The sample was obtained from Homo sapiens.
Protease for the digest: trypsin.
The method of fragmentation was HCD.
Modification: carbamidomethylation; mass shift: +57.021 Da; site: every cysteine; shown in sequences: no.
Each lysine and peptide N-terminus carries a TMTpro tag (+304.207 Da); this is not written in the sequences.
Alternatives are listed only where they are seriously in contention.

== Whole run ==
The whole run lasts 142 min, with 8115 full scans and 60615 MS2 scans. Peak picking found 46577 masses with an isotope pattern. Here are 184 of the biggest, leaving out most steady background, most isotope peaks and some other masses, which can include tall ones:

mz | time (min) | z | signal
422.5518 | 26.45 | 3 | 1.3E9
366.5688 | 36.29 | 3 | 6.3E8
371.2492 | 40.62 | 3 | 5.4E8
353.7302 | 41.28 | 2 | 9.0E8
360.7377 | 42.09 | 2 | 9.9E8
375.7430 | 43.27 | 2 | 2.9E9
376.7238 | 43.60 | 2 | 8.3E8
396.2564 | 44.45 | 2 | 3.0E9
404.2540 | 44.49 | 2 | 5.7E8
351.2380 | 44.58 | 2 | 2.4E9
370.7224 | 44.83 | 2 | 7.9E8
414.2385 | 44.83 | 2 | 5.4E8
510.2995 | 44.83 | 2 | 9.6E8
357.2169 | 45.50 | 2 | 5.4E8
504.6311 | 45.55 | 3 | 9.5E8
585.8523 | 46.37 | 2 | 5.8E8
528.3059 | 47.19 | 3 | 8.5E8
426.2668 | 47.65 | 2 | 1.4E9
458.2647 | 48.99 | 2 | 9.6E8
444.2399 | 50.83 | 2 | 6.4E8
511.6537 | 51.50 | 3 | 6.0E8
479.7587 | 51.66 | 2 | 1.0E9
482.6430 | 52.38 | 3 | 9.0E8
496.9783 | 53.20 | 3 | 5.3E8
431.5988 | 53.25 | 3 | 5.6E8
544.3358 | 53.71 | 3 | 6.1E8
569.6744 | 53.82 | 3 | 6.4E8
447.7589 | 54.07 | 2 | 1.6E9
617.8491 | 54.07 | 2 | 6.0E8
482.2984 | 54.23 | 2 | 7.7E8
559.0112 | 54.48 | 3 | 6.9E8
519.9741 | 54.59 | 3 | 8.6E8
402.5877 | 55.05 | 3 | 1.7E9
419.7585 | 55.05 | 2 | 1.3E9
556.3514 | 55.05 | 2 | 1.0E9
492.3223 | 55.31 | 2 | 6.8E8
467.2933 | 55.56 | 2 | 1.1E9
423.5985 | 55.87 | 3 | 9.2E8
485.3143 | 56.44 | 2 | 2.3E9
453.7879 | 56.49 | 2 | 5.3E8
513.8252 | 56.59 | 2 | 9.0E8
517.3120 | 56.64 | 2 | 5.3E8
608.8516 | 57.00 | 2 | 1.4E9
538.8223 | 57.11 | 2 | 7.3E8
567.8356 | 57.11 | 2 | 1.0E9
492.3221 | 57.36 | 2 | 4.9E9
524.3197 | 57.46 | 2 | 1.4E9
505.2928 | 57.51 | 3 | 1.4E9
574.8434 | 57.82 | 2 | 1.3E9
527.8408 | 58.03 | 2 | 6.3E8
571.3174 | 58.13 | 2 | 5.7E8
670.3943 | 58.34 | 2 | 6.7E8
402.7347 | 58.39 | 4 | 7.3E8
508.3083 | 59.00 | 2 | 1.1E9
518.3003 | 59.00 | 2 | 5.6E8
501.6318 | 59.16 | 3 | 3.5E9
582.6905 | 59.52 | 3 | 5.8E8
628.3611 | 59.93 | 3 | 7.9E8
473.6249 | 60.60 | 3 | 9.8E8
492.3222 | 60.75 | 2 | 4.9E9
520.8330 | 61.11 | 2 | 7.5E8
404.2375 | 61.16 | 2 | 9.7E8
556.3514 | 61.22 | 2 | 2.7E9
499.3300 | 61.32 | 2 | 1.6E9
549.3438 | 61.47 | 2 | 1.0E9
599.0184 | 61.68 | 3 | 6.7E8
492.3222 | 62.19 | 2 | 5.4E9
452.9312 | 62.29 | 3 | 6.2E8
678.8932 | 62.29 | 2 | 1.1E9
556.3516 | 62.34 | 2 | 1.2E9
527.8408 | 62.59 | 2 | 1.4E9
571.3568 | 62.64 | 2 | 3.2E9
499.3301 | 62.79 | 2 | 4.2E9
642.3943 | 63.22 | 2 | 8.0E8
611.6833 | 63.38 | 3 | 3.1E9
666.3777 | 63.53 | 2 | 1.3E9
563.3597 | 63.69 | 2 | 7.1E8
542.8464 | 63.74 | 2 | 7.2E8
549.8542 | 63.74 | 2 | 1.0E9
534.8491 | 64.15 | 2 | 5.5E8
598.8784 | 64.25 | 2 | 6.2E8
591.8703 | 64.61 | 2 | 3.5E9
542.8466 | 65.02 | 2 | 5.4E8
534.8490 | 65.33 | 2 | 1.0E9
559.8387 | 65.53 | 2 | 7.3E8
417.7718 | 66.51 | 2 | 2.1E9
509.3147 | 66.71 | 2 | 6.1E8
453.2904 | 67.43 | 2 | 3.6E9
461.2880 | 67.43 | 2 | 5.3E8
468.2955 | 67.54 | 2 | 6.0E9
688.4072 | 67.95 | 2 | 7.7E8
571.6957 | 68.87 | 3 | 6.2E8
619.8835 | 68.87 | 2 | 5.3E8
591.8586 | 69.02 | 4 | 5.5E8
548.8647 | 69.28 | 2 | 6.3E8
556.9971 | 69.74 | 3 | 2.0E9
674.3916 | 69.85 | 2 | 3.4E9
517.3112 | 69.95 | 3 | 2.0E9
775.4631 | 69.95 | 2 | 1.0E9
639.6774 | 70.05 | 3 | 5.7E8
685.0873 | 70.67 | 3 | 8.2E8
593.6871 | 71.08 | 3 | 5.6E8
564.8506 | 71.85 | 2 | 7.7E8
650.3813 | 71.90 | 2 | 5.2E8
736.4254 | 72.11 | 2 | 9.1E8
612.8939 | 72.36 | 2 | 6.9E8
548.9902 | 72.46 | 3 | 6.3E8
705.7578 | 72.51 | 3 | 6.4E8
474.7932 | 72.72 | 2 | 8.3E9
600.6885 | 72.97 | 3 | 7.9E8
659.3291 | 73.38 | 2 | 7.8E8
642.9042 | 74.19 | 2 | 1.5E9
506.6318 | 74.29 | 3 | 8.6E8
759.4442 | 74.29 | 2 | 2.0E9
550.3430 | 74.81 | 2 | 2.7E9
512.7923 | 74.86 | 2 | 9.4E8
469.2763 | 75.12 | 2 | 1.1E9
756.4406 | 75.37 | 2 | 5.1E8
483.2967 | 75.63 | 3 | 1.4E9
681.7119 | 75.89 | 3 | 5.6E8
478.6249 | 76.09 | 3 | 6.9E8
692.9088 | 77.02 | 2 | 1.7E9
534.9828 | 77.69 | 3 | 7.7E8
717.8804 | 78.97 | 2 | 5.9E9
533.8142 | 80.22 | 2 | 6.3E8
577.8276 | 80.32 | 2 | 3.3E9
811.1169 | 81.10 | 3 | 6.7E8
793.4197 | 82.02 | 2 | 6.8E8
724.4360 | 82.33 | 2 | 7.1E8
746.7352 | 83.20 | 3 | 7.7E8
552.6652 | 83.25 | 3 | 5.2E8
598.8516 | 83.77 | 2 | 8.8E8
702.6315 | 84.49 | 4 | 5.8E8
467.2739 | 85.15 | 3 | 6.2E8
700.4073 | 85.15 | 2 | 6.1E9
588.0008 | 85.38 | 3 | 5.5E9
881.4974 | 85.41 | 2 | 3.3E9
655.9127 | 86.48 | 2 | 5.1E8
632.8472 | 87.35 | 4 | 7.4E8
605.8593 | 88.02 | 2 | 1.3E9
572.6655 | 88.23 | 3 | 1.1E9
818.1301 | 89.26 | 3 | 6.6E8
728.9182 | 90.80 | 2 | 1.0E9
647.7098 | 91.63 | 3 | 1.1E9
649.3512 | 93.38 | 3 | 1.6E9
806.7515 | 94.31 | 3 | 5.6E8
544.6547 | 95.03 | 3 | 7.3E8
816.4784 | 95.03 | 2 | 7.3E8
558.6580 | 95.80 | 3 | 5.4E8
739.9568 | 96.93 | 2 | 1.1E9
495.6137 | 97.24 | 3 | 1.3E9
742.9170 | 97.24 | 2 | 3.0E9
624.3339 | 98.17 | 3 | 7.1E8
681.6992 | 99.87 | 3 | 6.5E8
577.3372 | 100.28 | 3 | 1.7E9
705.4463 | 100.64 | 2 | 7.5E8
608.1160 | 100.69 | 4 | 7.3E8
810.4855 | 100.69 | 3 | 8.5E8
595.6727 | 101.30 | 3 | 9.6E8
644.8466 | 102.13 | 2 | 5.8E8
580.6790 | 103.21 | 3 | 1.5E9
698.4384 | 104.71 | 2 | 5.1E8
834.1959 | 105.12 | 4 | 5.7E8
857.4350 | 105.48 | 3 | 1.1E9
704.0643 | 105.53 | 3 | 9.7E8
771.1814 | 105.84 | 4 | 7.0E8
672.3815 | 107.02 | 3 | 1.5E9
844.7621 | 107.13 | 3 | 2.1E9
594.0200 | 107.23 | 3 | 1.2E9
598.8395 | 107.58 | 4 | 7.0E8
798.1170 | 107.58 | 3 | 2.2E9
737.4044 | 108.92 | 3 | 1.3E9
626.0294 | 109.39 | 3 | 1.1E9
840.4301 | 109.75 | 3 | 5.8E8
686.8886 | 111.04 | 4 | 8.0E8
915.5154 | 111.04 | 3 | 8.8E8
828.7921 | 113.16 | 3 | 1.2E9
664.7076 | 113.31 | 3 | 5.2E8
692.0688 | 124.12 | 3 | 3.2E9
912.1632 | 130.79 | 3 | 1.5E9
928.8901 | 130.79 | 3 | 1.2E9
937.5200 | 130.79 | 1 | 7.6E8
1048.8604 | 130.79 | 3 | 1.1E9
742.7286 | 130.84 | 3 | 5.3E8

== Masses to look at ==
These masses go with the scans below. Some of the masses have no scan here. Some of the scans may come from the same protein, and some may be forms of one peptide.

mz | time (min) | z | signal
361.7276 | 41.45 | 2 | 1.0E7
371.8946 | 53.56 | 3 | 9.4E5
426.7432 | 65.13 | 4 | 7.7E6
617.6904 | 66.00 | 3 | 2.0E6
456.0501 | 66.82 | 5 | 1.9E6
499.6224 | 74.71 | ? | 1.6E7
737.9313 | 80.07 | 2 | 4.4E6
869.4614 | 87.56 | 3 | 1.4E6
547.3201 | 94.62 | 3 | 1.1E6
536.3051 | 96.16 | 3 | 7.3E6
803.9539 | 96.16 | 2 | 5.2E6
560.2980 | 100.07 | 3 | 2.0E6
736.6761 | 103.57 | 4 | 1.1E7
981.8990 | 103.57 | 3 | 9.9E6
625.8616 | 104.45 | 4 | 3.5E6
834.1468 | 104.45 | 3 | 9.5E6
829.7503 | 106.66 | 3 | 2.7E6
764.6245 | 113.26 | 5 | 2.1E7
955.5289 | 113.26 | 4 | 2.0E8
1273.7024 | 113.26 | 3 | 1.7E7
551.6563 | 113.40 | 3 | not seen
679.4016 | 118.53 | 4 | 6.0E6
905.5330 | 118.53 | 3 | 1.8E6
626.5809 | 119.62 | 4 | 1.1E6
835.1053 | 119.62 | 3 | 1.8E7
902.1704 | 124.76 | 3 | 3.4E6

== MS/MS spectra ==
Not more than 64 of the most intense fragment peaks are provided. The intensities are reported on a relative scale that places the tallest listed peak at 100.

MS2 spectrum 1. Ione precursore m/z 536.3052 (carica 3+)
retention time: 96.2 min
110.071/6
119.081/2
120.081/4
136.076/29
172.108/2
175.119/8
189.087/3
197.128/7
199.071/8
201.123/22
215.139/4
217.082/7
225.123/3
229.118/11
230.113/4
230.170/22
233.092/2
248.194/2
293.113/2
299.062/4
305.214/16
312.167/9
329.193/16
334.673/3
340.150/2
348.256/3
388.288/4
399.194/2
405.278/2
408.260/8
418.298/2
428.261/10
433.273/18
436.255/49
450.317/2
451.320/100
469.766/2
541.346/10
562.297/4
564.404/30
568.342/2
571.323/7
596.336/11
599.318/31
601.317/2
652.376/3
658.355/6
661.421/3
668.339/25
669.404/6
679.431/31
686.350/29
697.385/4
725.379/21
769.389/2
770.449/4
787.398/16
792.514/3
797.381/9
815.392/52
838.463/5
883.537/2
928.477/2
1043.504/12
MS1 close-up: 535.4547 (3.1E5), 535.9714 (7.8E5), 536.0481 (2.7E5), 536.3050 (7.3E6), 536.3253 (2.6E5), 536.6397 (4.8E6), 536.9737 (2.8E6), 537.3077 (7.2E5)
Ions assigned:
451.320,y1
815.392,b4
436.255,b1
599.318,b2
679.431,y3
564.404,y2
136.076,imm Y
686.350,b3
668.339,b3-H2O
201.123,internal-ID-CO
305.214,tag ion
787.398,a4
1043.504,b6
229.118,internal-ID
797.381,b4-H2O
199.071,internal-SE-H2O
408.260,a1
571.323,a2
217.082,internal-SE
658.355,a3
661.421,y3-H2O
189.087,internal-SE-CO
792.514,y4
928.477,b5
Candidate: MYSEIDIK - confident
Protein: 116 kDa U5 small nuclear ribonucleoprotein component (EFTUD2, Q15029)

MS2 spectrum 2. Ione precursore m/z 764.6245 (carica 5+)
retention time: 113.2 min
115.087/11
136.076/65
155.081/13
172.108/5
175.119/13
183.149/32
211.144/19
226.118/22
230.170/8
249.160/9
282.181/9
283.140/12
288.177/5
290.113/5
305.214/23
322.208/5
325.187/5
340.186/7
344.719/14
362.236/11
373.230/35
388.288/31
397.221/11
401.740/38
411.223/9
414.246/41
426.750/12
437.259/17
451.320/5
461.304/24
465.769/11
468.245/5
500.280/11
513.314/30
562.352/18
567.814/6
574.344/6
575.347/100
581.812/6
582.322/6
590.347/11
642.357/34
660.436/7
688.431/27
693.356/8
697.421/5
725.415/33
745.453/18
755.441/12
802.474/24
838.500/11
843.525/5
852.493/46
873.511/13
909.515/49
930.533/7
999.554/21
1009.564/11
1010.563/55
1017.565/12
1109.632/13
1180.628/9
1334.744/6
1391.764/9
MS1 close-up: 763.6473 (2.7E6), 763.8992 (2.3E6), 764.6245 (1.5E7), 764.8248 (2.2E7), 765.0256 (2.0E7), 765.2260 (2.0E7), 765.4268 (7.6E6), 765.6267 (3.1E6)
Ions assigned:
575.347,b3
136.076,imm Y
1010.563,y10
909.515,y9
852.493,y8
414.246,y4
642.357,y6
725.415,internal-YEK
183.149,internal-PL-CO
513.314,y5
688.431,b4
802.474,b6
461.304,b2
305.214,tag ion
226.118,internal-PQ
999.554,b9-H2O
211.144,internal-PL
562.352,internal-EK
745.453,b5
1109.632,y11
155.081,internal-GP
873.511,b7
175.119,y1
283.140,internal-GPQ
426.750,y8²⁺
1017.565,b9
755.441,y7
838.500,internal-IYEK
362.236,b1
397.221,y4-NH3
1009.564,b14²⁺
282.181,internal-PLA
411.223,internal-PLAE
1180.628,b10
1391.764,y14
660.436,a4
340.186,internal-PIE
930.533,b8
1334.744,y13
468.245,internal-PLAEG
325.187,internal-PQV
Candidate: GVNIGGAGSYIYEKPLAEGPQVTGPIEVPAAR - confident
Protein: Cysteine-rich protein 2 (CRIP2, P52943)

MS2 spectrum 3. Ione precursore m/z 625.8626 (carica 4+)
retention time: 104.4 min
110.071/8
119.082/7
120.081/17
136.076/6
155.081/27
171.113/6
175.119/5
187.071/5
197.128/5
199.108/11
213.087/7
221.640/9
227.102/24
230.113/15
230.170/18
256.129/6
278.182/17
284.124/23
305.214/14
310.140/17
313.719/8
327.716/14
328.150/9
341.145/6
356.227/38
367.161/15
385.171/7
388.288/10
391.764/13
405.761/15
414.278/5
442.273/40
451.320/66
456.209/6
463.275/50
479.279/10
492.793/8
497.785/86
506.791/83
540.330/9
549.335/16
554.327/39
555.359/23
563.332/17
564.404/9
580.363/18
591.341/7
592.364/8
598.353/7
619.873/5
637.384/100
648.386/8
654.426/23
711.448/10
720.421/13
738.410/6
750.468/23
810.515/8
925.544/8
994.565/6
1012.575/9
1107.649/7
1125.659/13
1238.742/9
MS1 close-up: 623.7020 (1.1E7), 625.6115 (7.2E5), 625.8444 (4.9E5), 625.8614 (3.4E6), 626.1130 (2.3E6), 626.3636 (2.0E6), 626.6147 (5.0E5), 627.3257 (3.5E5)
Ions assigned:
637.384,y3
497.785,b7-H2O²⁺
506.791,b7²⁺
451.320,y1
463.275,b6²⁺
442.273,b1
554.327,b8-H2O²⁺
356.227,b4²⁺
155.081,internal-GP
227.102,internal-PE
555.359,b2
750.468,y4
284.124,internal-GPE
654.426,b3
580.363,y2
310.140,internal-PET-H2O
563.332,b8²⁺
278.182,b2²⁺
405.761,b5²⁺
230.113,internal-TQ
305.214,tag ion
327.716,b3²⁺
1125.659,b8
199.108,internal-PE-CO
711.448,b4
1012.575,b7
328.150,internal-PET
221.640,b1²⁺
1238.742,b9
810.515,b5
110.071,imm H
648.386,b10²⁺
925.544,b6
1107.649,b8-H2O
385.171,internal-GPET
171.113,internal-IG
994.565,b7-H2O
456.209,internal-PETQ
414.278,a1
619.873,b9²⁺
187.071,internal-GE
Candidate: HLVGVDSLIGPETQIGEK - confident
Protein: Translation initiation factor eIF2B subunit gamma (EIF2B3, Q9NR50)

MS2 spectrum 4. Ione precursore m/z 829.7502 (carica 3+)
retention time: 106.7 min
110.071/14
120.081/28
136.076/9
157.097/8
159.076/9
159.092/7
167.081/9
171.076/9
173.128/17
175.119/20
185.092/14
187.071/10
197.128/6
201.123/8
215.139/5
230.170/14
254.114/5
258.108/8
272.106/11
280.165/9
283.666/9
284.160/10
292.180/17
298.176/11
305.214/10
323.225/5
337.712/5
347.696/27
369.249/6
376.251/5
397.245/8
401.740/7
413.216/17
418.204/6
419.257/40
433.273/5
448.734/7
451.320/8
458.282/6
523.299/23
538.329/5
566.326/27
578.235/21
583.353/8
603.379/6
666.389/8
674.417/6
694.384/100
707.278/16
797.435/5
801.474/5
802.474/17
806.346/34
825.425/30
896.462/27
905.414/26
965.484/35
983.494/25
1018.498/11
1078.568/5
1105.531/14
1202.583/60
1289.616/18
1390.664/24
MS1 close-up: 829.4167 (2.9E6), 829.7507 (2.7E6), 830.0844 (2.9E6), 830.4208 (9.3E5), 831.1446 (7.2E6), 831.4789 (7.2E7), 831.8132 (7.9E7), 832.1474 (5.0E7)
Ions assigned:
694.384,b3
1202.583,y11
419.257,b1
965.484,b6-H2O
806.346,y7
825.425,b4
120.081,imm F
566.326,b2
896.462,b5
905.414,y8
983.494,b6
1390.664,y13
578.235,y5
175.119,y1
1289.616,y12
173.128,internal-SI-CO
707.278,y6
1105.531,y10
185.092,internal-SP
298.176,internal-PSL
1018.498,y9
187.071,internal-GE
305.214,tag ion
167.081,internal-SP-H2O
159.076,internal-AS
280.165,internal-PSL-H2O
666.389,a3
157.097,internal-SP-CO
201.123,internal-SI
397.245,internal-PSLV
197.128,internal-IT-H2O
418.204,y4
215.139,internal-IT
538.329,a2
797.435,a4
1078.568,b7-H2O
Candidate: NFQMASITSPSLVVECGGER with an M+1 precursor - confident
Protein: Myoferlin (MYOF, Q9NZM1)

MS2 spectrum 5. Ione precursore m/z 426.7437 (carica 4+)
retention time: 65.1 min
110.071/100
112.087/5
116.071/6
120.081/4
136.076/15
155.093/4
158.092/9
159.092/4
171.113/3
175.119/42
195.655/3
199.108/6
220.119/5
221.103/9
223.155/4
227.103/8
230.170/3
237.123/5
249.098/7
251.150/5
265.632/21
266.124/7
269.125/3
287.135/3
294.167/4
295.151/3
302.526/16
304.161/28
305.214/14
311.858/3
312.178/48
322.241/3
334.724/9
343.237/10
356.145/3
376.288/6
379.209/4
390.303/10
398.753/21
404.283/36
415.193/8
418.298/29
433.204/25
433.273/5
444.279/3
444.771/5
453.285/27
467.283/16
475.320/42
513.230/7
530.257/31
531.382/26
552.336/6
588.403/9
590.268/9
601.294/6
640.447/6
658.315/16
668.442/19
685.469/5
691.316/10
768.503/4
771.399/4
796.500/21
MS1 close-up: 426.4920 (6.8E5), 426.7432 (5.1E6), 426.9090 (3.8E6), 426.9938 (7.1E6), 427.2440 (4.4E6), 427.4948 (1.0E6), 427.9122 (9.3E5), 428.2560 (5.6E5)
Ions assigned:
110.071,imm H
175.119,y1
530.257,y4
418.298,b1
304.161,y2
531.382,b2
433.204,y3
796.500,b4
265.632,y4²⁺
398.753,b4²⁺
668.442,b3
467.283,b5²⁺
658.315,y6
305.214,tag ion
390.303,a1
334.724,b3²⁺
158.092,y1-NH3
227.103,internal-PE
415.193,y3-H2O
266.124,internal-HQ
513.230,y4-NH3
640.447,a3
199.108,internal-PE-CO
552.336,b7²⁺
601.294,y5
251.150,internal-LH
112.087,imm R-NH3
771.399,y7
223.155,internal-LH-CO
379.209,internal-LHQ
768.503,a4
287.135,y2-NH3
171.113,internal-LG
356.145,internal-PEE
311.858,b5³⁺
Candidate: ILHQHLGAPEER - confident
Protein: Myoferlin (MYOF, Q9NZM1)

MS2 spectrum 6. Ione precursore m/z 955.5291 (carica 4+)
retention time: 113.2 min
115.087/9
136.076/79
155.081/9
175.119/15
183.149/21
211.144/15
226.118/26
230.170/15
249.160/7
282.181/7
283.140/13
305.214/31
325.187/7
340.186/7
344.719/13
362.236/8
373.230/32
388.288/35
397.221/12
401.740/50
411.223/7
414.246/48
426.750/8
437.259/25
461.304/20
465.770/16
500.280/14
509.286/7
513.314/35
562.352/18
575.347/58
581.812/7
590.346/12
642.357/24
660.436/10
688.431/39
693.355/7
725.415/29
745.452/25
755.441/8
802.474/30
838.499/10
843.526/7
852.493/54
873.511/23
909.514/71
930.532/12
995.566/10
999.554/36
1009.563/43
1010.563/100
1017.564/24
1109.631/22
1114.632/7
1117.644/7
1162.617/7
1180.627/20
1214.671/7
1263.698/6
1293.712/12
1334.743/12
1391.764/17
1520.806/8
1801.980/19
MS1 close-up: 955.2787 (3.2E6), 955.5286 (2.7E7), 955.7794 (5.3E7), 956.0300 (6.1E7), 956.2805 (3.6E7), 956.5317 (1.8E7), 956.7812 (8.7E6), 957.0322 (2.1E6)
Same neutral mass as scan 2, at another charge and at about the same time. The peaks in common include scan 2's y7, y8, y8²⁺, y9, y10, y11, y13 and y14.
Ions assigned:
1010.563,y10
136.076,imm Y
909.514,y9
575.347,b3
852.493,y8
414.246,y4
1009.563,b14²⁺
688.431,b4
999.554,b9-H2O
513.314,y5
305.214,tag ion
802.474,b6
725.415,internal-YEK
226.118,internal-PQ
745.452,b5
642.357,y6
1017.564,b9
873.511,b7
1109.631,y11
183.149,internal-PL-CO
461.304,b2
1180.627,b10
1801.980,y18
562.352,internal-EK
1391.764,y14
175.119,y1
211.144,internal-PL
283.140,internal-GPQ
397.221,y4-NH3
1334.743,y13
930.532,b8
1293.712,b11
838.499,internal-IYEK
660.436,a4
155.081,internal-GP
362.236,b1
1520.806,y15
755.441,y7
426.750,y8²⁺
1114.632,b16²⁺
411.223,internal-PLAE
1214.671,b18²⁺
282.181,internal-PLA
1117.644,y19²⁺
340.186,internal-PIE
325.187,internal-PQV
1162.617,b10-H2O
1263.698,y21²⁺
Candidate: GVNIGGAGSYIYEKPLAEGPQVTGPIEVPAAR - confident
Protein: Cysteine-rich protein 2 (CRIP2, P52943)

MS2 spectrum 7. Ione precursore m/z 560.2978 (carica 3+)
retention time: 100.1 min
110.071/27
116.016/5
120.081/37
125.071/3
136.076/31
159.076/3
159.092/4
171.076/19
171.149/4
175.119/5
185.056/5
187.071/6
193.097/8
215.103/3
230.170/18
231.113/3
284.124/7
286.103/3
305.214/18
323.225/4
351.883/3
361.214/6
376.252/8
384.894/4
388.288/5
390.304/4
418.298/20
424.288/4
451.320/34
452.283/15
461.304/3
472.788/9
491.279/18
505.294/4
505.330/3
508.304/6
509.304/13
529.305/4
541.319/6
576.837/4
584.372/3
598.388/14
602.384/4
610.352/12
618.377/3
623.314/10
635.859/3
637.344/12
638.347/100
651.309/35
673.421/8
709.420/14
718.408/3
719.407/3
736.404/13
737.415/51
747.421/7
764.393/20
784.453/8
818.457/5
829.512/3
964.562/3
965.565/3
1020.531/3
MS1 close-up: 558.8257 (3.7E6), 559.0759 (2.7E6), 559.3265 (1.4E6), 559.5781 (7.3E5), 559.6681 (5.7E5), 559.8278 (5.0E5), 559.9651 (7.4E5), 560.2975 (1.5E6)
Ions assigned:
120.081,imm F
651.309,b3
451.320,y1
764.393,b4
491.279,b2
305.214,tag ion
598.388,y2
709.420,y3-H2O
623.314,a3
376.252,b1
784.453,y4
Candidate: ADCLMGEFK - confident
Protein: Myoferlin (MYOF, Q9NZM1)

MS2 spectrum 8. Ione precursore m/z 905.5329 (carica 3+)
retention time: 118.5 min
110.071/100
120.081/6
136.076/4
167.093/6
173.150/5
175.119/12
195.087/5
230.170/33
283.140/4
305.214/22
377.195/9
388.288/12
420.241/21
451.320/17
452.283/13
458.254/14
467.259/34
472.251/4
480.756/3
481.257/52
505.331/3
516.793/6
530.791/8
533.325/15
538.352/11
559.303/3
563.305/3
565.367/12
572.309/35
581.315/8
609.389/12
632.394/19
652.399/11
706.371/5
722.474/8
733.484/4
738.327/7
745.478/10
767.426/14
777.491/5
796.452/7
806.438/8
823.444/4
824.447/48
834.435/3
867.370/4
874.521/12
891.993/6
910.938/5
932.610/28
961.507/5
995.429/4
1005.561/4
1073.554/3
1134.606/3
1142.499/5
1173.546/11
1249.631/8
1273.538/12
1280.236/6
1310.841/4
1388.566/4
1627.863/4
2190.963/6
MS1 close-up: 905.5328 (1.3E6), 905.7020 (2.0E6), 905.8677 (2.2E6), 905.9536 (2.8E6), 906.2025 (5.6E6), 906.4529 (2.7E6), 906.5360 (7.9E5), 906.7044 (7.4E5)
Ions assigned:
932.610,y6
305.214,tag ion
420.241,b1
632.394,b3
451.320,y1
533.325,b2
609.389,y3
874.521,b5
538.352,y2
745.478,b4
722.474,y4
1249.631,b8
891.993,b10²⁺
1005.561,b6
733.484,y8²⁺
505.331,a2
1134.606,b7
Candidate: DIVIEMEDTKPLLASK - confident
Protein: Myoferlin (MYOF, Q9NZM1)

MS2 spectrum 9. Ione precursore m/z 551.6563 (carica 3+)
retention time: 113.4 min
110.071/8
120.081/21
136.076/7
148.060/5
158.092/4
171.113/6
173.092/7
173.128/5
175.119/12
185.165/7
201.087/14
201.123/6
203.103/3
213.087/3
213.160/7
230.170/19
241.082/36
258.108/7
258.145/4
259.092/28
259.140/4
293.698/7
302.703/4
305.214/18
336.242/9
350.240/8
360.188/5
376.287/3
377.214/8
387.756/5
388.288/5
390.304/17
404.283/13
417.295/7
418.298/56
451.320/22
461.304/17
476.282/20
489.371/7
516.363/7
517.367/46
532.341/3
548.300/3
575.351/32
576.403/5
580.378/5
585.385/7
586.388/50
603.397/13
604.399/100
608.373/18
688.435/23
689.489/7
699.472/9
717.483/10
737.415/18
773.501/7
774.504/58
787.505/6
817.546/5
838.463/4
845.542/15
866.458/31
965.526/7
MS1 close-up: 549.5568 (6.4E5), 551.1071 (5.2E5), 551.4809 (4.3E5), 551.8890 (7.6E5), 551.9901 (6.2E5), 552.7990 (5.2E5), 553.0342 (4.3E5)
Ions assigned:
575.351,y5
866.458,b5
688.435,y6
120.081,imm F
476.282,y4
305.214,tag ion
737.415,b4
608.373,b3
461.304,b2
404.283,b1
175.119,y1
377.214,y3
965.526,b6
787.505,y7
580.378,a3
360.188,y3-NH3
838.463,a5
259.140,y2-NH3
158.092,y1-NH3
376.287,a1
Candidate: VGFEEVIVVTTR - confident
Protein: Translation initiation factor eIF2B subunit gamma (EIF2B3, Q9NR50)

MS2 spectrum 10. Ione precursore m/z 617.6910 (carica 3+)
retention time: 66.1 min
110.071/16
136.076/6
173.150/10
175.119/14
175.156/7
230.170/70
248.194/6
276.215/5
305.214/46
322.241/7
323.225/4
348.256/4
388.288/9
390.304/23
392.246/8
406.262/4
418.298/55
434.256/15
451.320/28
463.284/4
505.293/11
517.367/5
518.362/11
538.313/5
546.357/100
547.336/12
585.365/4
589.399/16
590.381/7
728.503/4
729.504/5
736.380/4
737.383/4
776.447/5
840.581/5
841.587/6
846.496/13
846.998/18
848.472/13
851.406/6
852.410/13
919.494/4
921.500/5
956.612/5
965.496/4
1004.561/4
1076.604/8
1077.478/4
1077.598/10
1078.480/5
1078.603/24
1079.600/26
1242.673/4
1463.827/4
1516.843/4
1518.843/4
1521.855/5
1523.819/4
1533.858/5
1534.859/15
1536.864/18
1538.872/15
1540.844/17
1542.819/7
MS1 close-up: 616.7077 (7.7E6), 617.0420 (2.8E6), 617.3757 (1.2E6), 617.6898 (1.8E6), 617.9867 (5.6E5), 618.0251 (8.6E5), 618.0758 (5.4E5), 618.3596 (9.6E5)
Ions assigned:
418.298,b1
305.214,tag ion
451.320,y1
390.304,a1
538.313,y7²⁺
517.367,b2
776.447,b5
Candidate: LVGSDQAPGRDK - fairly confident
Protein: Rab-like protein 6 (RABL6, Q3YEC7)

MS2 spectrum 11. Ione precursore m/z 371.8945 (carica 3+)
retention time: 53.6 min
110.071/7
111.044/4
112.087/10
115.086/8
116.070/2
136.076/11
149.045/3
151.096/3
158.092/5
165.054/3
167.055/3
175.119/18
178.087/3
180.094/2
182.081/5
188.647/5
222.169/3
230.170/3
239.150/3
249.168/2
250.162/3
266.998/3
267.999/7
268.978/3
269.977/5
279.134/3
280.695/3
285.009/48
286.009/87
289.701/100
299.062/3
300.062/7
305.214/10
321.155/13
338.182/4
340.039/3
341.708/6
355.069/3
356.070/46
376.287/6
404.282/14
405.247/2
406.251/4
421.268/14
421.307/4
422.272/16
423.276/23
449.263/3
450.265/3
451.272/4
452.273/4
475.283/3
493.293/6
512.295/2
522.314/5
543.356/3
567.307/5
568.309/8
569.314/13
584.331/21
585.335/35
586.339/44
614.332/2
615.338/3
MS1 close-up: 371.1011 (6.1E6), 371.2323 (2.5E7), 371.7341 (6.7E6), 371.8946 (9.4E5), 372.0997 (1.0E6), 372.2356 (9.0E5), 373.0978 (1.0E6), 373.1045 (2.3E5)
Ions assigned:
175.119,y1
305.214,tag ion
112.087,imm R-NH3
110.071,imm H
493.293,b2
522.314,y4
158.092,y1-NH3
475.283,b2-H2O
Candidate: TSVPLHR - fairly confident
Protein: Thrombospondin type-1 domain-containing protein 4 (THSD4, Q6ZMP0)

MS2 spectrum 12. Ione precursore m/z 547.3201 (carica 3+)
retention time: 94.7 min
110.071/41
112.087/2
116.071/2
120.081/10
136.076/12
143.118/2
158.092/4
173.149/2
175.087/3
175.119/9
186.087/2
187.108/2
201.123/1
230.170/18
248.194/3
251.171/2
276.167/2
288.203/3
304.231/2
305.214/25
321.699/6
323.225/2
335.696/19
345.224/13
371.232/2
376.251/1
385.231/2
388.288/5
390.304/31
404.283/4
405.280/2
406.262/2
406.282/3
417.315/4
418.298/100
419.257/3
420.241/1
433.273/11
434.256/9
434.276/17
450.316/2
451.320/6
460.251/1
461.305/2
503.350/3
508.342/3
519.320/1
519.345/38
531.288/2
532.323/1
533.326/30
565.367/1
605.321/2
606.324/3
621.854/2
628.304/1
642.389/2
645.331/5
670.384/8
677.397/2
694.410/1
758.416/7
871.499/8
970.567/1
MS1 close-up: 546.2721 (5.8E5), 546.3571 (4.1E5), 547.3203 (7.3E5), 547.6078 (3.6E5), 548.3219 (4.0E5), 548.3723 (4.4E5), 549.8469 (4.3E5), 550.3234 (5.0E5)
Ions assigned:
418.298,b1
110.071,imm H
390.304,a1
533.326,b2
305.214,tag ion
335.696,b3²⁺
345.224,y3
175.119,y1
670.384,b3
871.499,y8
758.416,y7
645.331,y6
158.092,y1-NH3
288.203,y2
385.231,b4²⁺
642.389,a3
112.087,imm R-NH3
531.288,y5
186.087,internal-NA
970.567,y9
628.304,y6-NH3
460.251,y4
Candidate: IDHVLLNADGIR - confident
Protein: Zinc finger FYVE domain-containing protein 26 (ZFYVE26, Q68DK2)

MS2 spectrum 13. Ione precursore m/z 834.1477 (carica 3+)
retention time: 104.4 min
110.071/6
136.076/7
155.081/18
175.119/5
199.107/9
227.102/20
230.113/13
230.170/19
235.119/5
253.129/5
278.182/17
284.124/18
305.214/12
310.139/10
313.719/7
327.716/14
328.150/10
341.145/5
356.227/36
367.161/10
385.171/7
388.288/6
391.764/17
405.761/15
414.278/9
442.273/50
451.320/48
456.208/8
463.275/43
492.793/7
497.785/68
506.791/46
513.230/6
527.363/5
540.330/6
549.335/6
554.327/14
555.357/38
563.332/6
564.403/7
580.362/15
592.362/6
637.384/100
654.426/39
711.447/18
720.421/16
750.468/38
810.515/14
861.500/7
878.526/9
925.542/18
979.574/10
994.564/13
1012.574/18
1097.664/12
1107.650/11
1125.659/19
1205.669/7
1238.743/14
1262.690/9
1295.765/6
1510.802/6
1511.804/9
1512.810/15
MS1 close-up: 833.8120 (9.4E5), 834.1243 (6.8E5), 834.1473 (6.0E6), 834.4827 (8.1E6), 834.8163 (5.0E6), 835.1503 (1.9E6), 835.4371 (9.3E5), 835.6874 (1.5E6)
The same neutral mass as scan 3, in a different charge state and at about the same time. Recurring here: that scan's b7²⁺, b8, b8²⁺, b9, y1, y2, y3 and y4.
Ions assigned:
637.384,y3
497.785,b7-H2O²⁺
442.273,b1
451.320,y1
506.791,b7²⁺
463.275,b6²⁺
654.426,b3
750.468,y4
555.357,b2
356.227,b4²⁺
227.102,internal-PE
1125.659,b8
284.124,internal-GPE
1012.574,b7
925.542,b6
711.447,b4
155.081,internal-GP
278.182,b2²⁺
405.761,b5²⁺
580.362,y2
327.716,b3²⁺
1238.743,b9
810.515,b5
554.327,b8-H2O²⁺
230.113,internal-TQ
994.564,b7-H2O
305.214,tag ion
1097.664,a8
1107.650,b8-H2O
310.139,internal-PET-H2O
328.150,internal-PET
979.574,y6
414.278,a1
199.107,internal-PE-CO
878.526,y5
1262.690,y9
456.208,internal-PETQ
385.171,internal-GPET
861.500,y5-NH3
1205.669,y8
1295.765,b10
110.071,imm H
563.332,b8²⁺
527.363,a2
Candidate: HLVGVDSLIGPETQIGEK - confident
Protein: Translation initiation factor eIF2B subunit gamma (EIF2B3, Q9NR50)

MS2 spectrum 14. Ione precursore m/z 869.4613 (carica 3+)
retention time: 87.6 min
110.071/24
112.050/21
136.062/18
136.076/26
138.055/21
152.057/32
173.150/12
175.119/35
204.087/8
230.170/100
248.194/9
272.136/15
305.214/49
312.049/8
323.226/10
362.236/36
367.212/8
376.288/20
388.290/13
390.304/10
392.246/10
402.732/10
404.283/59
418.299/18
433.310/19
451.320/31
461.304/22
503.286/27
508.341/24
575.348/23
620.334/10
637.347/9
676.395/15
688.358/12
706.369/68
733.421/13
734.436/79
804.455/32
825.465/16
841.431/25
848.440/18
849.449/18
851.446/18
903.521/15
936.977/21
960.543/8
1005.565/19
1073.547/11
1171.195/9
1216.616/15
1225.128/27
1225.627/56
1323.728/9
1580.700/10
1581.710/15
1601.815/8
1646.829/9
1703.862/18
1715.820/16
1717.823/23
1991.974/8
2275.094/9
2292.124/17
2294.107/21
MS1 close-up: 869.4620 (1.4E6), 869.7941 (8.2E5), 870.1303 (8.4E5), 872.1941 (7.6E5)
Ions assigned:
734.436,y4
305.214,tag ion
362.236,b1
804.455,b6
451.320,y1
503.286,y6²⁺
136.076,imm Y
508.341,y2
575.348,b3
461.304,b2
936.977,b15²⁺
1005.565,y6
433.310,a2
1703.862,y12
903.521,b7
676.395,b4
733.421,b5
1073.547,y17²⁺
1646.829,y11
1323.728,b11
960.543,b8
1601.815,b13
Candidate: GVNTGAVGSYIYDRDPEGK - confident
Protein: Cysteine-rich protein 2 (CRIP2, P52943)

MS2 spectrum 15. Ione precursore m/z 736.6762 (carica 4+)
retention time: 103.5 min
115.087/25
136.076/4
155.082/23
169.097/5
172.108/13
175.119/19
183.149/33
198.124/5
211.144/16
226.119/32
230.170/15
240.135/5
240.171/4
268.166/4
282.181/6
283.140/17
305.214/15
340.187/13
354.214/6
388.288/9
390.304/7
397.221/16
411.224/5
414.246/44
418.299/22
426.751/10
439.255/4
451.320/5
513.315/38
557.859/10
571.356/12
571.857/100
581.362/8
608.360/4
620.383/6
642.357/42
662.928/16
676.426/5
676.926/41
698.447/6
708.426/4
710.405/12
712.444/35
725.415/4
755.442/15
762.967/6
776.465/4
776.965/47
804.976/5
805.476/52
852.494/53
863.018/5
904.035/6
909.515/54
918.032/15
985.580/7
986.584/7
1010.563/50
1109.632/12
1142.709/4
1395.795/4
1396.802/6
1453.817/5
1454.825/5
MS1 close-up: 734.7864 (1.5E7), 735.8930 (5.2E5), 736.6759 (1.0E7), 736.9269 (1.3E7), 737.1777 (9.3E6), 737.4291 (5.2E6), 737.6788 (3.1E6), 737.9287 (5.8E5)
Compared with scan 2, this peptide measures about 875.41 Da lighter. Recurring here: that scan's y5, y6, y7, y8, y8²⁺, y9, y10 and y11. Moved by the same mass, divided by the ion's charge: scan 2's b14²⁺ to 571.857 (b4²⁺ here).
Ions assigned:
571.857,b4²⁺
909.515,y9
852.494,y8
805.476,b9²⁺
1010.563,y10
776.965,b8²⁺
414.246,y4
642.357,y6
676.926,b6²⁺
513.315,y5
712.444,b7²⁺
183.149,internal-PL-CO
226.119,internal-PQ
155.082,internal-GP
418.299,b1
175.119,y1
283.140,internal-GPQ
397.221,y4-NH3
211.144,internal-PL
918.032,b11²⁺
305.214,tag ion
755.442,y7
340.187,internal-PIE
710.405,b3
1109.632,y11
426.751,y8²⁺
581.362,b2
390.304,a1
620.383,b5²⁺
282.181,internal-PLA
169.097,internal-PA
411.224,internal-PLAE
198.124,internal-PQ-CO
240.135,internal-PAA
136.076,imm Y
1142.709,b4
439.255,internal-PIEV
268.166,internal-GPI
725.415,internal-YEK
Candidate: IYEKPLAEGPQVTGPIEVPAAR - confident
Protein: Cysteine-rich protein 2 (CRIP2, P52943)

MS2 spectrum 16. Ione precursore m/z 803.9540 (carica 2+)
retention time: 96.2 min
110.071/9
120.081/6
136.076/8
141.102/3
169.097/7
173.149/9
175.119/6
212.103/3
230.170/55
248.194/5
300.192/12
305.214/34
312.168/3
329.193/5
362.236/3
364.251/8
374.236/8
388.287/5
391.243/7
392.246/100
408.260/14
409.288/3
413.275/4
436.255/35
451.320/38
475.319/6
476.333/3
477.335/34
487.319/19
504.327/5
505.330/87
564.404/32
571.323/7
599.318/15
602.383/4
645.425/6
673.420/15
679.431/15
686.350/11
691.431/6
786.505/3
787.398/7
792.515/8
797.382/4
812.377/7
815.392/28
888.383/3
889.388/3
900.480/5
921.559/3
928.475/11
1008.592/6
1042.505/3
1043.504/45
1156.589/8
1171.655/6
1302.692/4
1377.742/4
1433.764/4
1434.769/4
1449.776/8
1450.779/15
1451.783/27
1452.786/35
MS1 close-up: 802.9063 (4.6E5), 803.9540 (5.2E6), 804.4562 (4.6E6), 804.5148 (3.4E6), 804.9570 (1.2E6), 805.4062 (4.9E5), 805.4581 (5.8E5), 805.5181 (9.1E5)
Same neutral mass as scan 1, in a different charge state and at about the same time. Recurring here: that scan's b3, b4, b5, b6, y1, y2, y3 and y4.
Ions assigned:
1043.504,b6
451.320,y1
436.255,b1
305.214,tag ion
564.404,y2
815.392,b4
679.431,y3
599.318,b2
408.260,a1
686.350,b3
928.475,b5
136.076,imm Y
1156.589,b7
792.515,y4
787.398,a4
571.323,a2
1008.592,y6
1171.655,y7
900.480,a5
797.382,b4-H2O
921.559,y5
Candidate: MYSEIDIK - confident
Protein: 116 kDa U5 small nuclear ribonucleoprotein component (EFTUD2, Q15029)

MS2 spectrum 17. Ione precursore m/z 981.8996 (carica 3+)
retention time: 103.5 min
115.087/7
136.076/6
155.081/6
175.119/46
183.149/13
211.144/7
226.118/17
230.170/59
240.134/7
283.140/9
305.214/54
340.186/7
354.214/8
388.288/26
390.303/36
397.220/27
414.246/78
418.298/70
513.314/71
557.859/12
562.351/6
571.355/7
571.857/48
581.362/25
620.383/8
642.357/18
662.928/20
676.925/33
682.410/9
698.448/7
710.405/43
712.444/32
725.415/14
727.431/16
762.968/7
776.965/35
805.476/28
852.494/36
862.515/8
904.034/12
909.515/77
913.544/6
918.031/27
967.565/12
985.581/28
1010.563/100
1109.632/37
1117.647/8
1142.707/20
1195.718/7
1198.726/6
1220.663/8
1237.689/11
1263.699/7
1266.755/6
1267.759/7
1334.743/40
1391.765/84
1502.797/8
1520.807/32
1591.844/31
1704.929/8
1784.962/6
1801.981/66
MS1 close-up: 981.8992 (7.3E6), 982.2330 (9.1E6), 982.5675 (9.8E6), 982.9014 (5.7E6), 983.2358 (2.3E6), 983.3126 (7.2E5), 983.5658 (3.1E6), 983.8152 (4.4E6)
The same neutral mass as scan 15, at another charge and at about the same time. The peaks in common include scan 15's y1, y4, y5, y6, y8, y9, y10 and y11.
Ions assigned:
1010.563,y10
1391.765,y14
414.246,y4
909.515,y9
513.314,y5
418.298,b1
1801.981,y18
305.214,tag ion
571.857,b4²⁺
175.119,y1
710.405,b3
1334.743,y13
1109.632,y11
852.494,y8
390.303,a1
776.965,b8²⁺
676.925,b6²⁺
1520.807,y15
712.444,b7²⁺
1591.844,y16
805.476,b9²⁺
397.220,y4-NH3
918.031,b11²⁺
581.362,b2
1142.707,b4
642.357,y6
226.118,internal-PQ
725.415,internal-YEK
183.149,internal-PL-CO
967.565,b12²⁺
1237.689,y12
283.140,internal-GPQ
682.410,a3
1502.797,y15-H2O
620.383,b5²⁺
1117.647,y19²⁺
1704.929,y17
1220.663,y12-NH3
211.144,internal-PL
1263.699,y21²⁺
240.134,internal-PAA
340.186,internal-PIE
562.351,internal-EK
155.081,internal-GP
1784.962,y18-NH3
136.076,imm Y
Candidate: IYEKPLAEGPQVTGPIEVPAAR - confident
Protein: Cysteine-rich protein 2 (CRIP2, P52943)

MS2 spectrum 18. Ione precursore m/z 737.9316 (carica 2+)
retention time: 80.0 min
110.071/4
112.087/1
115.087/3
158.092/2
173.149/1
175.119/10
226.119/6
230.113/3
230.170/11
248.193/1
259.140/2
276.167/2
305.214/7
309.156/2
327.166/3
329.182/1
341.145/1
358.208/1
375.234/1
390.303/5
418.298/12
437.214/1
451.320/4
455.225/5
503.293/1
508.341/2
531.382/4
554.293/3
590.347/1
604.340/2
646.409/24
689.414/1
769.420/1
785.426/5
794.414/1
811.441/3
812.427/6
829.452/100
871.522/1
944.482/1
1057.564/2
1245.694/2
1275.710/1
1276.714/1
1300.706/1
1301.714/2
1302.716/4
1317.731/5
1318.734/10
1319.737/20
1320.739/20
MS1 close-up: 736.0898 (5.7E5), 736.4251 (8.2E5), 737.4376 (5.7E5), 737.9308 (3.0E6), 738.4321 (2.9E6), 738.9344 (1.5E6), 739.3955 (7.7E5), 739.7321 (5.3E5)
Ions assigned:
829.452,y7
646.409,b3
418.298,b1
175.119,y1
305.214,tag ion
812.427,y7-NH3
226.119,internal-PQ
390.303,a1
455.225,internal-PQTQ
531.382,b2
554.293,internal-PQTQV
230.113,internal-QT
811.441,y7-H2O
327.166,internal-PQT
259.140,y2-NH3
309.156,internal-PQT-H2O
158.092,y1-NH3
276.167,y2
604.340,y5
1057.564,y9
944.482,y8
112.087,imm R-NH3
871.522,b5
329.182,internal-TQV
358.208,y3-NH3
503.293,y4
341.145,internal-DPQ
375.234,y3
Candidate: LIDPQTQVTR - confident
Protein: DCC-interacting protein 13-alpha (APPL1, Q9UKG1)

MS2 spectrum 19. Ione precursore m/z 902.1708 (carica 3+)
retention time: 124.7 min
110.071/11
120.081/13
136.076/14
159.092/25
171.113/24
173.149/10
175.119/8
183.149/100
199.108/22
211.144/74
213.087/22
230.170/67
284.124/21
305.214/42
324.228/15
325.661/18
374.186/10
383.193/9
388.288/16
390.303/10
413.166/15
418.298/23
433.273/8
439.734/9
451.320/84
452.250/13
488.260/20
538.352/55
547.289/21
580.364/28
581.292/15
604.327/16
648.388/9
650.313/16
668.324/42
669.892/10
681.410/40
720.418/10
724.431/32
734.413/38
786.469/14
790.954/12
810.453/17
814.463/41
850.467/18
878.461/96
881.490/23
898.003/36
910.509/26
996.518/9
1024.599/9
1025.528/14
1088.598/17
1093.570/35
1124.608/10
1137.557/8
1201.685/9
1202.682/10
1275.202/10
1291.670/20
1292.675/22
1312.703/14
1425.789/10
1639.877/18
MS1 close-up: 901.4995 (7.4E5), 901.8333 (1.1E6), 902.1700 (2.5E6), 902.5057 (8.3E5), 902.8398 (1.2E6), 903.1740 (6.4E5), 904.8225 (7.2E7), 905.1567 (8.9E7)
Ions assigned:
451.320,y1
538.352,y2
305.214,tag ion
734.413,b7²⁺
898.003,b10²⁺
724.431,y3
910.509,y4
159.092,imm W
418.298,b1
1025.528,y5
790.954,b8²⁺
390.303,a1
1124.608,y6
669.892,b6²⁺
648.388,b3
Candidate: LTEKEEEIVDWWSK - confident
Protein: Myoferlin (MYOF, Q9NZM1)

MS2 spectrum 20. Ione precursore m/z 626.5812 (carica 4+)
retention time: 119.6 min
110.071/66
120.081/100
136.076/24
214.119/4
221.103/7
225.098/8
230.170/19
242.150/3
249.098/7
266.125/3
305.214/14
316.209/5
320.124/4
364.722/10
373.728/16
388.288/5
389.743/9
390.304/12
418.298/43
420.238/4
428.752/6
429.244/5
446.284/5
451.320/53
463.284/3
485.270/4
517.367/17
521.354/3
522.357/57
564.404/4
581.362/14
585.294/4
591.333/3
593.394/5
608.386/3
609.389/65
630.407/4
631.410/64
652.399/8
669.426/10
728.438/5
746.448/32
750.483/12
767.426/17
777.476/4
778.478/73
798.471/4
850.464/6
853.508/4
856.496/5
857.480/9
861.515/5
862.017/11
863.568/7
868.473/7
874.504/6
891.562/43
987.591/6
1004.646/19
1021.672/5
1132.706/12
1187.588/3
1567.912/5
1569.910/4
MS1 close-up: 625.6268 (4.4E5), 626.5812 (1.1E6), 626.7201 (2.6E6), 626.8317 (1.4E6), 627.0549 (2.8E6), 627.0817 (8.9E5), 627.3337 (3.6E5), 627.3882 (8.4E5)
Ions assigned:
120.081,imm F
522.357,y2
451.320,y1
418.298,b1
136.076,imm Y
767.426,b4
305.214,tag ion
581.362,b2
390.304,a1
669.426,y3
652.399,b3
868.473,b5
850.464,b5-H2O
798.471,y4
320.124,internal-FGD
1187.588,b8
Candidate: IYADTFGDINYQEFAK - confident
Protein: 116 kDa U5 small nuclear ribonucleoprotein component (EFTUD2, Q15029)
Another precursor seems to contribute: IVNFLLQHSAK (3+, m/z 626.72): b2 517.367, y3 609.389, b3 631.410, y4 746.448, b4 778.478, y5 874.504, b5 891.562, y6 987.591, b6 1004.646, b7 1132.706

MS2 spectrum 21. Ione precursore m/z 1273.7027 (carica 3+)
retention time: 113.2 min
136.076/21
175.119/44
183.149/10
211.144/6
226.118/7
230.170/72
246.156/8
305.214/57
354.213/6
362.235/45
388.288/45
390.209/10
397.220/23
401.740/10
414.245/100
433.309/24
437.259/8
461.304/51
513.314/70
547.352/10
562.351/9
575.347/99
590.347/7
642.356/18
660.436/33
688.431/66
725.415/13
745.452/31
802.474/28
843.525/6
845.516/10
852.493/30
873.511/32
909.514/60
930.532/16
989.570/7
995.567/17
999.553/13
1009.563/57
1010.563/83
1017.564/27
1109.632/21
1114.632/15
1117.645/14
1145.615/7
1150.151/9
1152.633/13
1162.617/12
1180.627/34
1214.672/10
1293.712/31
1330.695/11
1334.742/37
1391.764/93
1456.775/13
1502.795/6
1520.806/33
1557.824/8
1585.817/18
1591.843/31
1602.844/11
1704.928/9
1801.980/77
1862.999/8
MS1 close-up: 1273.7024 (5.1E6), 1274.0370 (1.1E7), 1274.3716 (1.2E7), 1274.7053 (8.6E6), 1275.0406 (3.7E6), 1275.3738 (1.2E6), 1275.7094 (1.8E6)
The same neutral mass as scan 2, in a different charge state and at about the same time. Recurring here: scan 2's y5, y6, y8, y9, y10, y11, y13 and y14.
Ions assigned:
414.245,y4
575.347,b3
1391.764,y14
1010.563,y10
1801.980,y18
513.314,y5
688.431,b4
909.514,y9
305.214,tag ion
1009.563,b14²⁺
461.304,b2
362.235,b1
175.119,y1
1334.742,y13
1180.627,b10
660.436,a4
1520.806,y15
873.511,b7
1293.712,b11
1591.843,y16
745.452,b5
852.493,y8
802.474,b6
1017.564,b9
433.309,a2
397.220,y4-NH3
136.076,imm Y
1109.632,y11
642.356,y6
1585.817,b13
930.532,b8
1114.632,b16²⁺
1117.645,y19²⁺
1456.775,b12
1152.633,a10
725.415,internal-YEK
999.553,b9-H2O
1162.617,b10-H2O
183.149,internal-PL-CO
1214.672,b18²⁺
547.352,a3
845.516,a7
562.351,internal-EK
1150.151,b17²⁺
1704.928,y17
1557.824,y28-NH3²⁺
246.156,y2
226.118,internal-PQ
989.570,a9
211.144,internal-PL
1502.795,y15-H2O
Candidate: GVNIGGAGSYIYEKPLAEGPQVTGPIEVPAAR - confident
Protein: Cysteine-rich protein 2 (CRIP2, P52943)

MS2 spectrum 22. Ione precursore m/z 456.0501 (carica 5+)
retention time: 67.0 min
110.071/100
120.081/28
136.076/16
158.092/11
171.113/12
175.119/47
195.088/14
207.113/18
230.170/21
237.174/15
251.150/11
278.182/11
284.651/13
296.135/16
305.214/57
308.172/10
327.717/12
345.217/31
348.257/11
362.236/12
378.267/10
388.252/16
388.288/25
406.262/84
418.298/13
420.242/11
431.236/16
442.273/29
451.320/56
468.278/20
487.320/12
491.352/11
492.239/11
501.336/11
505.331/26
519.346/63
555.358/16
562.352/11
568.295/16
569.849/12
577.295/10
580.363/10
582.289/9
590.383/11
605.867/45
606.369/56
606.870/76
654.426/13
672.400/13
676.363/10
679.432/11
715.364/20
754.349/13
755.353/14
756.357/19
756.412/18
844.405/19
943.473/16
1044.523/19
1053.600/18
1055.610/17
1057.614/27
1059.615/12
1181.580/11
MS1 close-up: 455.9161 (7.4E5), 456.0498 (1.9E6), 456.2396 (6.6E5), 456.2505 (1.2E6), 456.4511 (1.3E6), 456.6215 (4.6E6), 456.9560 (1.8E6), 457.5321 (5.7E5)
Ions assigned:
110.071,imm H
406.262,b1
519.346,b2
305.214,tag ion
175.119,y1
120.081,imm F
715.364,y5
844.405,y6
1044.523,y8
431.236,y3
568.295,y4
296.135,internal-TGH
943.473,y7
284.651,y4²⁺
1181.580,y9
491.352,a2
590.383,b3
501.336,b2-H2O
158.092,y1-NH3
308.172,internal-GHL
378.267,a1
582.289,y9-H2O²⁺
Candidate: TIAPTGHLHTVEFHQQR - confident
Protein: tRNA (adenine(58)-N(1))-methyltransferase catalytic subunit TRMT61A (TRMT61A, Q96FX7)

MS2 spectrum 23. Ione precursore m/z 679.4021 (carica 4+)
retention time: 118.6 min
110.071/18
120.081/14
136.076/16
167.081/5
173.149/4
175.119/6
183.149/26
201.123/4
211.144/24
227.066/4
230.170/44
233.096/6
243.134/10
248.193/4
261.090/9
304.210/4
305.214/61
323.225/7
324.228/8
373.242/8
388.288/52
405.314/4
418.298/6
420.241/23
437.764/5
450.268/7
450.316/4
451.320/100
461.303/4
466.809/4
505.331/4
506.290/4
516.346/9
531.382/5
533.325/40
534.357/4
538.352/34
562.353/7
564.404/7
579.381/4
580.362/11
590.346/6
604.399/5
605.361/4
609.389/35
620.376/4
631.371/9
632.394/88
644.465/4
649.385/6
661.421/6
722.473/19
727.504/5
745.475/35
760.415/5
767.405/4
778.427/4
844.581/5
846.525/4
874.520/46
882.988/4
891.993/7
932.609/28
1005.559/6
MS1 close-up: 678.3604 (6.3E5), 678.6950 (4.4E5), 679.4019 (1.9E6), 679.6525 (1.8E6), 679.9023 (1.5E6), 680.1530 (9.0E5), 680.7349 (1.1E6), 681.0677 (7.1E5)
Same neutral mass as scan 8, at another charge and at about the same time. The peaks in common include scan 8's b5, b6, b10²⁺, y1, y2, y3, y4 and y6.
Ions assigned:
451.320,y1
632.394,b3
305.214,tag ion
874.520,b5
533.325,b2
745.475,b4
609.389,y3
538.352,y2
932.609,y6
183.149,internal-PL-CO
211.144,internal-PL
420.241,b1
722.473,y4
243.134,internal-IE
261.090,internal-EM
516.346,internal-TK-H2O
631.371,internal-DTK-H2O
324.228,internal-PLL
891.993,b10²⁺
233.096,internal-EM-CO
649.385,internal-DTK
1005.559,b6
604.399,a3
534.357,internal-TK
505.331,a2
466.809,y6²⁺
778.427,internal-EDTK
882.988,b10-H2O²⁺
846.525,a5
Candidate: DIVIEMEDTKPLLASK - confident
Protein: Myoferlin (MYOF, Q9NZM1)

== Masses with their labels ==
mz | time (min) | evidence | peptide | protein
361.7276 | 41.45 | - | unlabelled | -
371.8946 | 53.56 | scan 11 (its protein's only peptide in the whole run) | TSVPLHR | THSD4 (rests on one peptide)
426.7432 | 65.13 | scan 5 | ILHQHLGAPEER | MYOF
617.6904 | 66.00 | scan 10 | LVGSDQAPGRDK | RABL6
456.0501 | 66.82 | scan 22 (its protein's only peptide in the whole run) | TIAPTGHLHTVEFHQQR | TRMT61A (rests on one peptide)
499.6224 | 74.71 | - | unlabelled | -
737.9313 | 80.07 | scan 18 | LIDPQTQVTR | APPL1
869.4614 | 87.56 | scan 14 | GVNTGAVGSYIYDRDPEGK | CRIP2
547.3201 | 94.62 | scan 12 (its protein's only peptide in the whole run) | IDHVLLNADGIR | ZFYVE26 (rests on one peptide)
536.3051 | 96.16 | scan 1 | MYSEIDIK | EFTUD2
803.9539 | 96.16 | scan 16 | MYSEIDIK | EFTUD2
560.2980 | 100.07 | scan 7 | ADCLMGEFK | MYOF
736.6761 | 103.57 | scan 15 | IYEKPLAEGPQVTGPIEVPAAR | CRIP2
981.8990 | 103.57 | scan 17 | IYEKPLAEGPQVTGPIEVPAAR | CRIP2
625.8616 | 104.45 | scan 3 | HLVGVDSLIGPETQIGEK | EIF2B3
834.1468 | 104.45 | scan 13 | HLVGVDSLIGPETQIGEK | EIF2B3
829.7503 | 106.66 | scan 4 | NFQMASITSPSLVVECGGER with an M+1 precursor | MYOF
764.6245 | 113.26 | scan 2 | GVNIGGAGSYIYEKPLAEGPQVTGPIEVPAAR | CRIP2
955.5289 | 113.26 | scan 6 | GVNIGGAGSYIYEKPLAEGPQVTGPIEVPAAR | CRIP2
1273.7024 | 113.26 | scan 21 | GVNIGGAGSYIYEKPLAEGPQVTGPIEVPAAR | CRIP2
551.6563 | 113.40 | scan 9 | VGFEEVIVVTTR | EIF2B3
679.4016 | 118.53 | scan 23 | DIVIEMEDTKPLLASK | MYOF
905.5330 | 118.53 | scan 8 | DIVIEMEDTKPLLASK | MYOF
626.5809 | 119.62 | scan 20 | IYADTFGDINYQEFAK | EFTUD2
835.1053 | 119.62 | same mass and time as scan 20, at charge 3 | IYADTFGDINYQEFAK | EFTUD2
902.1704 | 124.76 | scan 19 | LTEKEEEIVDWWSK | MYOF

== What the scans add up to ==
- Scans 1, 16 and 20: 2 peptides of 116 kDa U5 small nuclear ribonucleoprotein component (EFTUD2, Q15029). These scans cover residues 326-341 and 647-654 of its 972 residues.
- Scans 2, 6, 14, 15, 17 and 21: 3 peptides of Cysteine-rich protein 2 (CRIP2, P52943). These scans cover residues 66-97 and 187-205 of its 208 residues.
- Scans 3, 9 and 13: 2 peptides of Translation initiation factor eIF2B subunit gamma (EIF2B3, Q9NR50). These scans cover residues 46-57 and 350-367 of its 452 residues.
- Scans 4, 5, 7, 8, 19 and 23: 5 peptides of Myoferlin (MYOF, Q9NZM1). These scans cover residues 273-281, 1318-1337, 1427-1456 and 1715-1726 of its 2061 residues.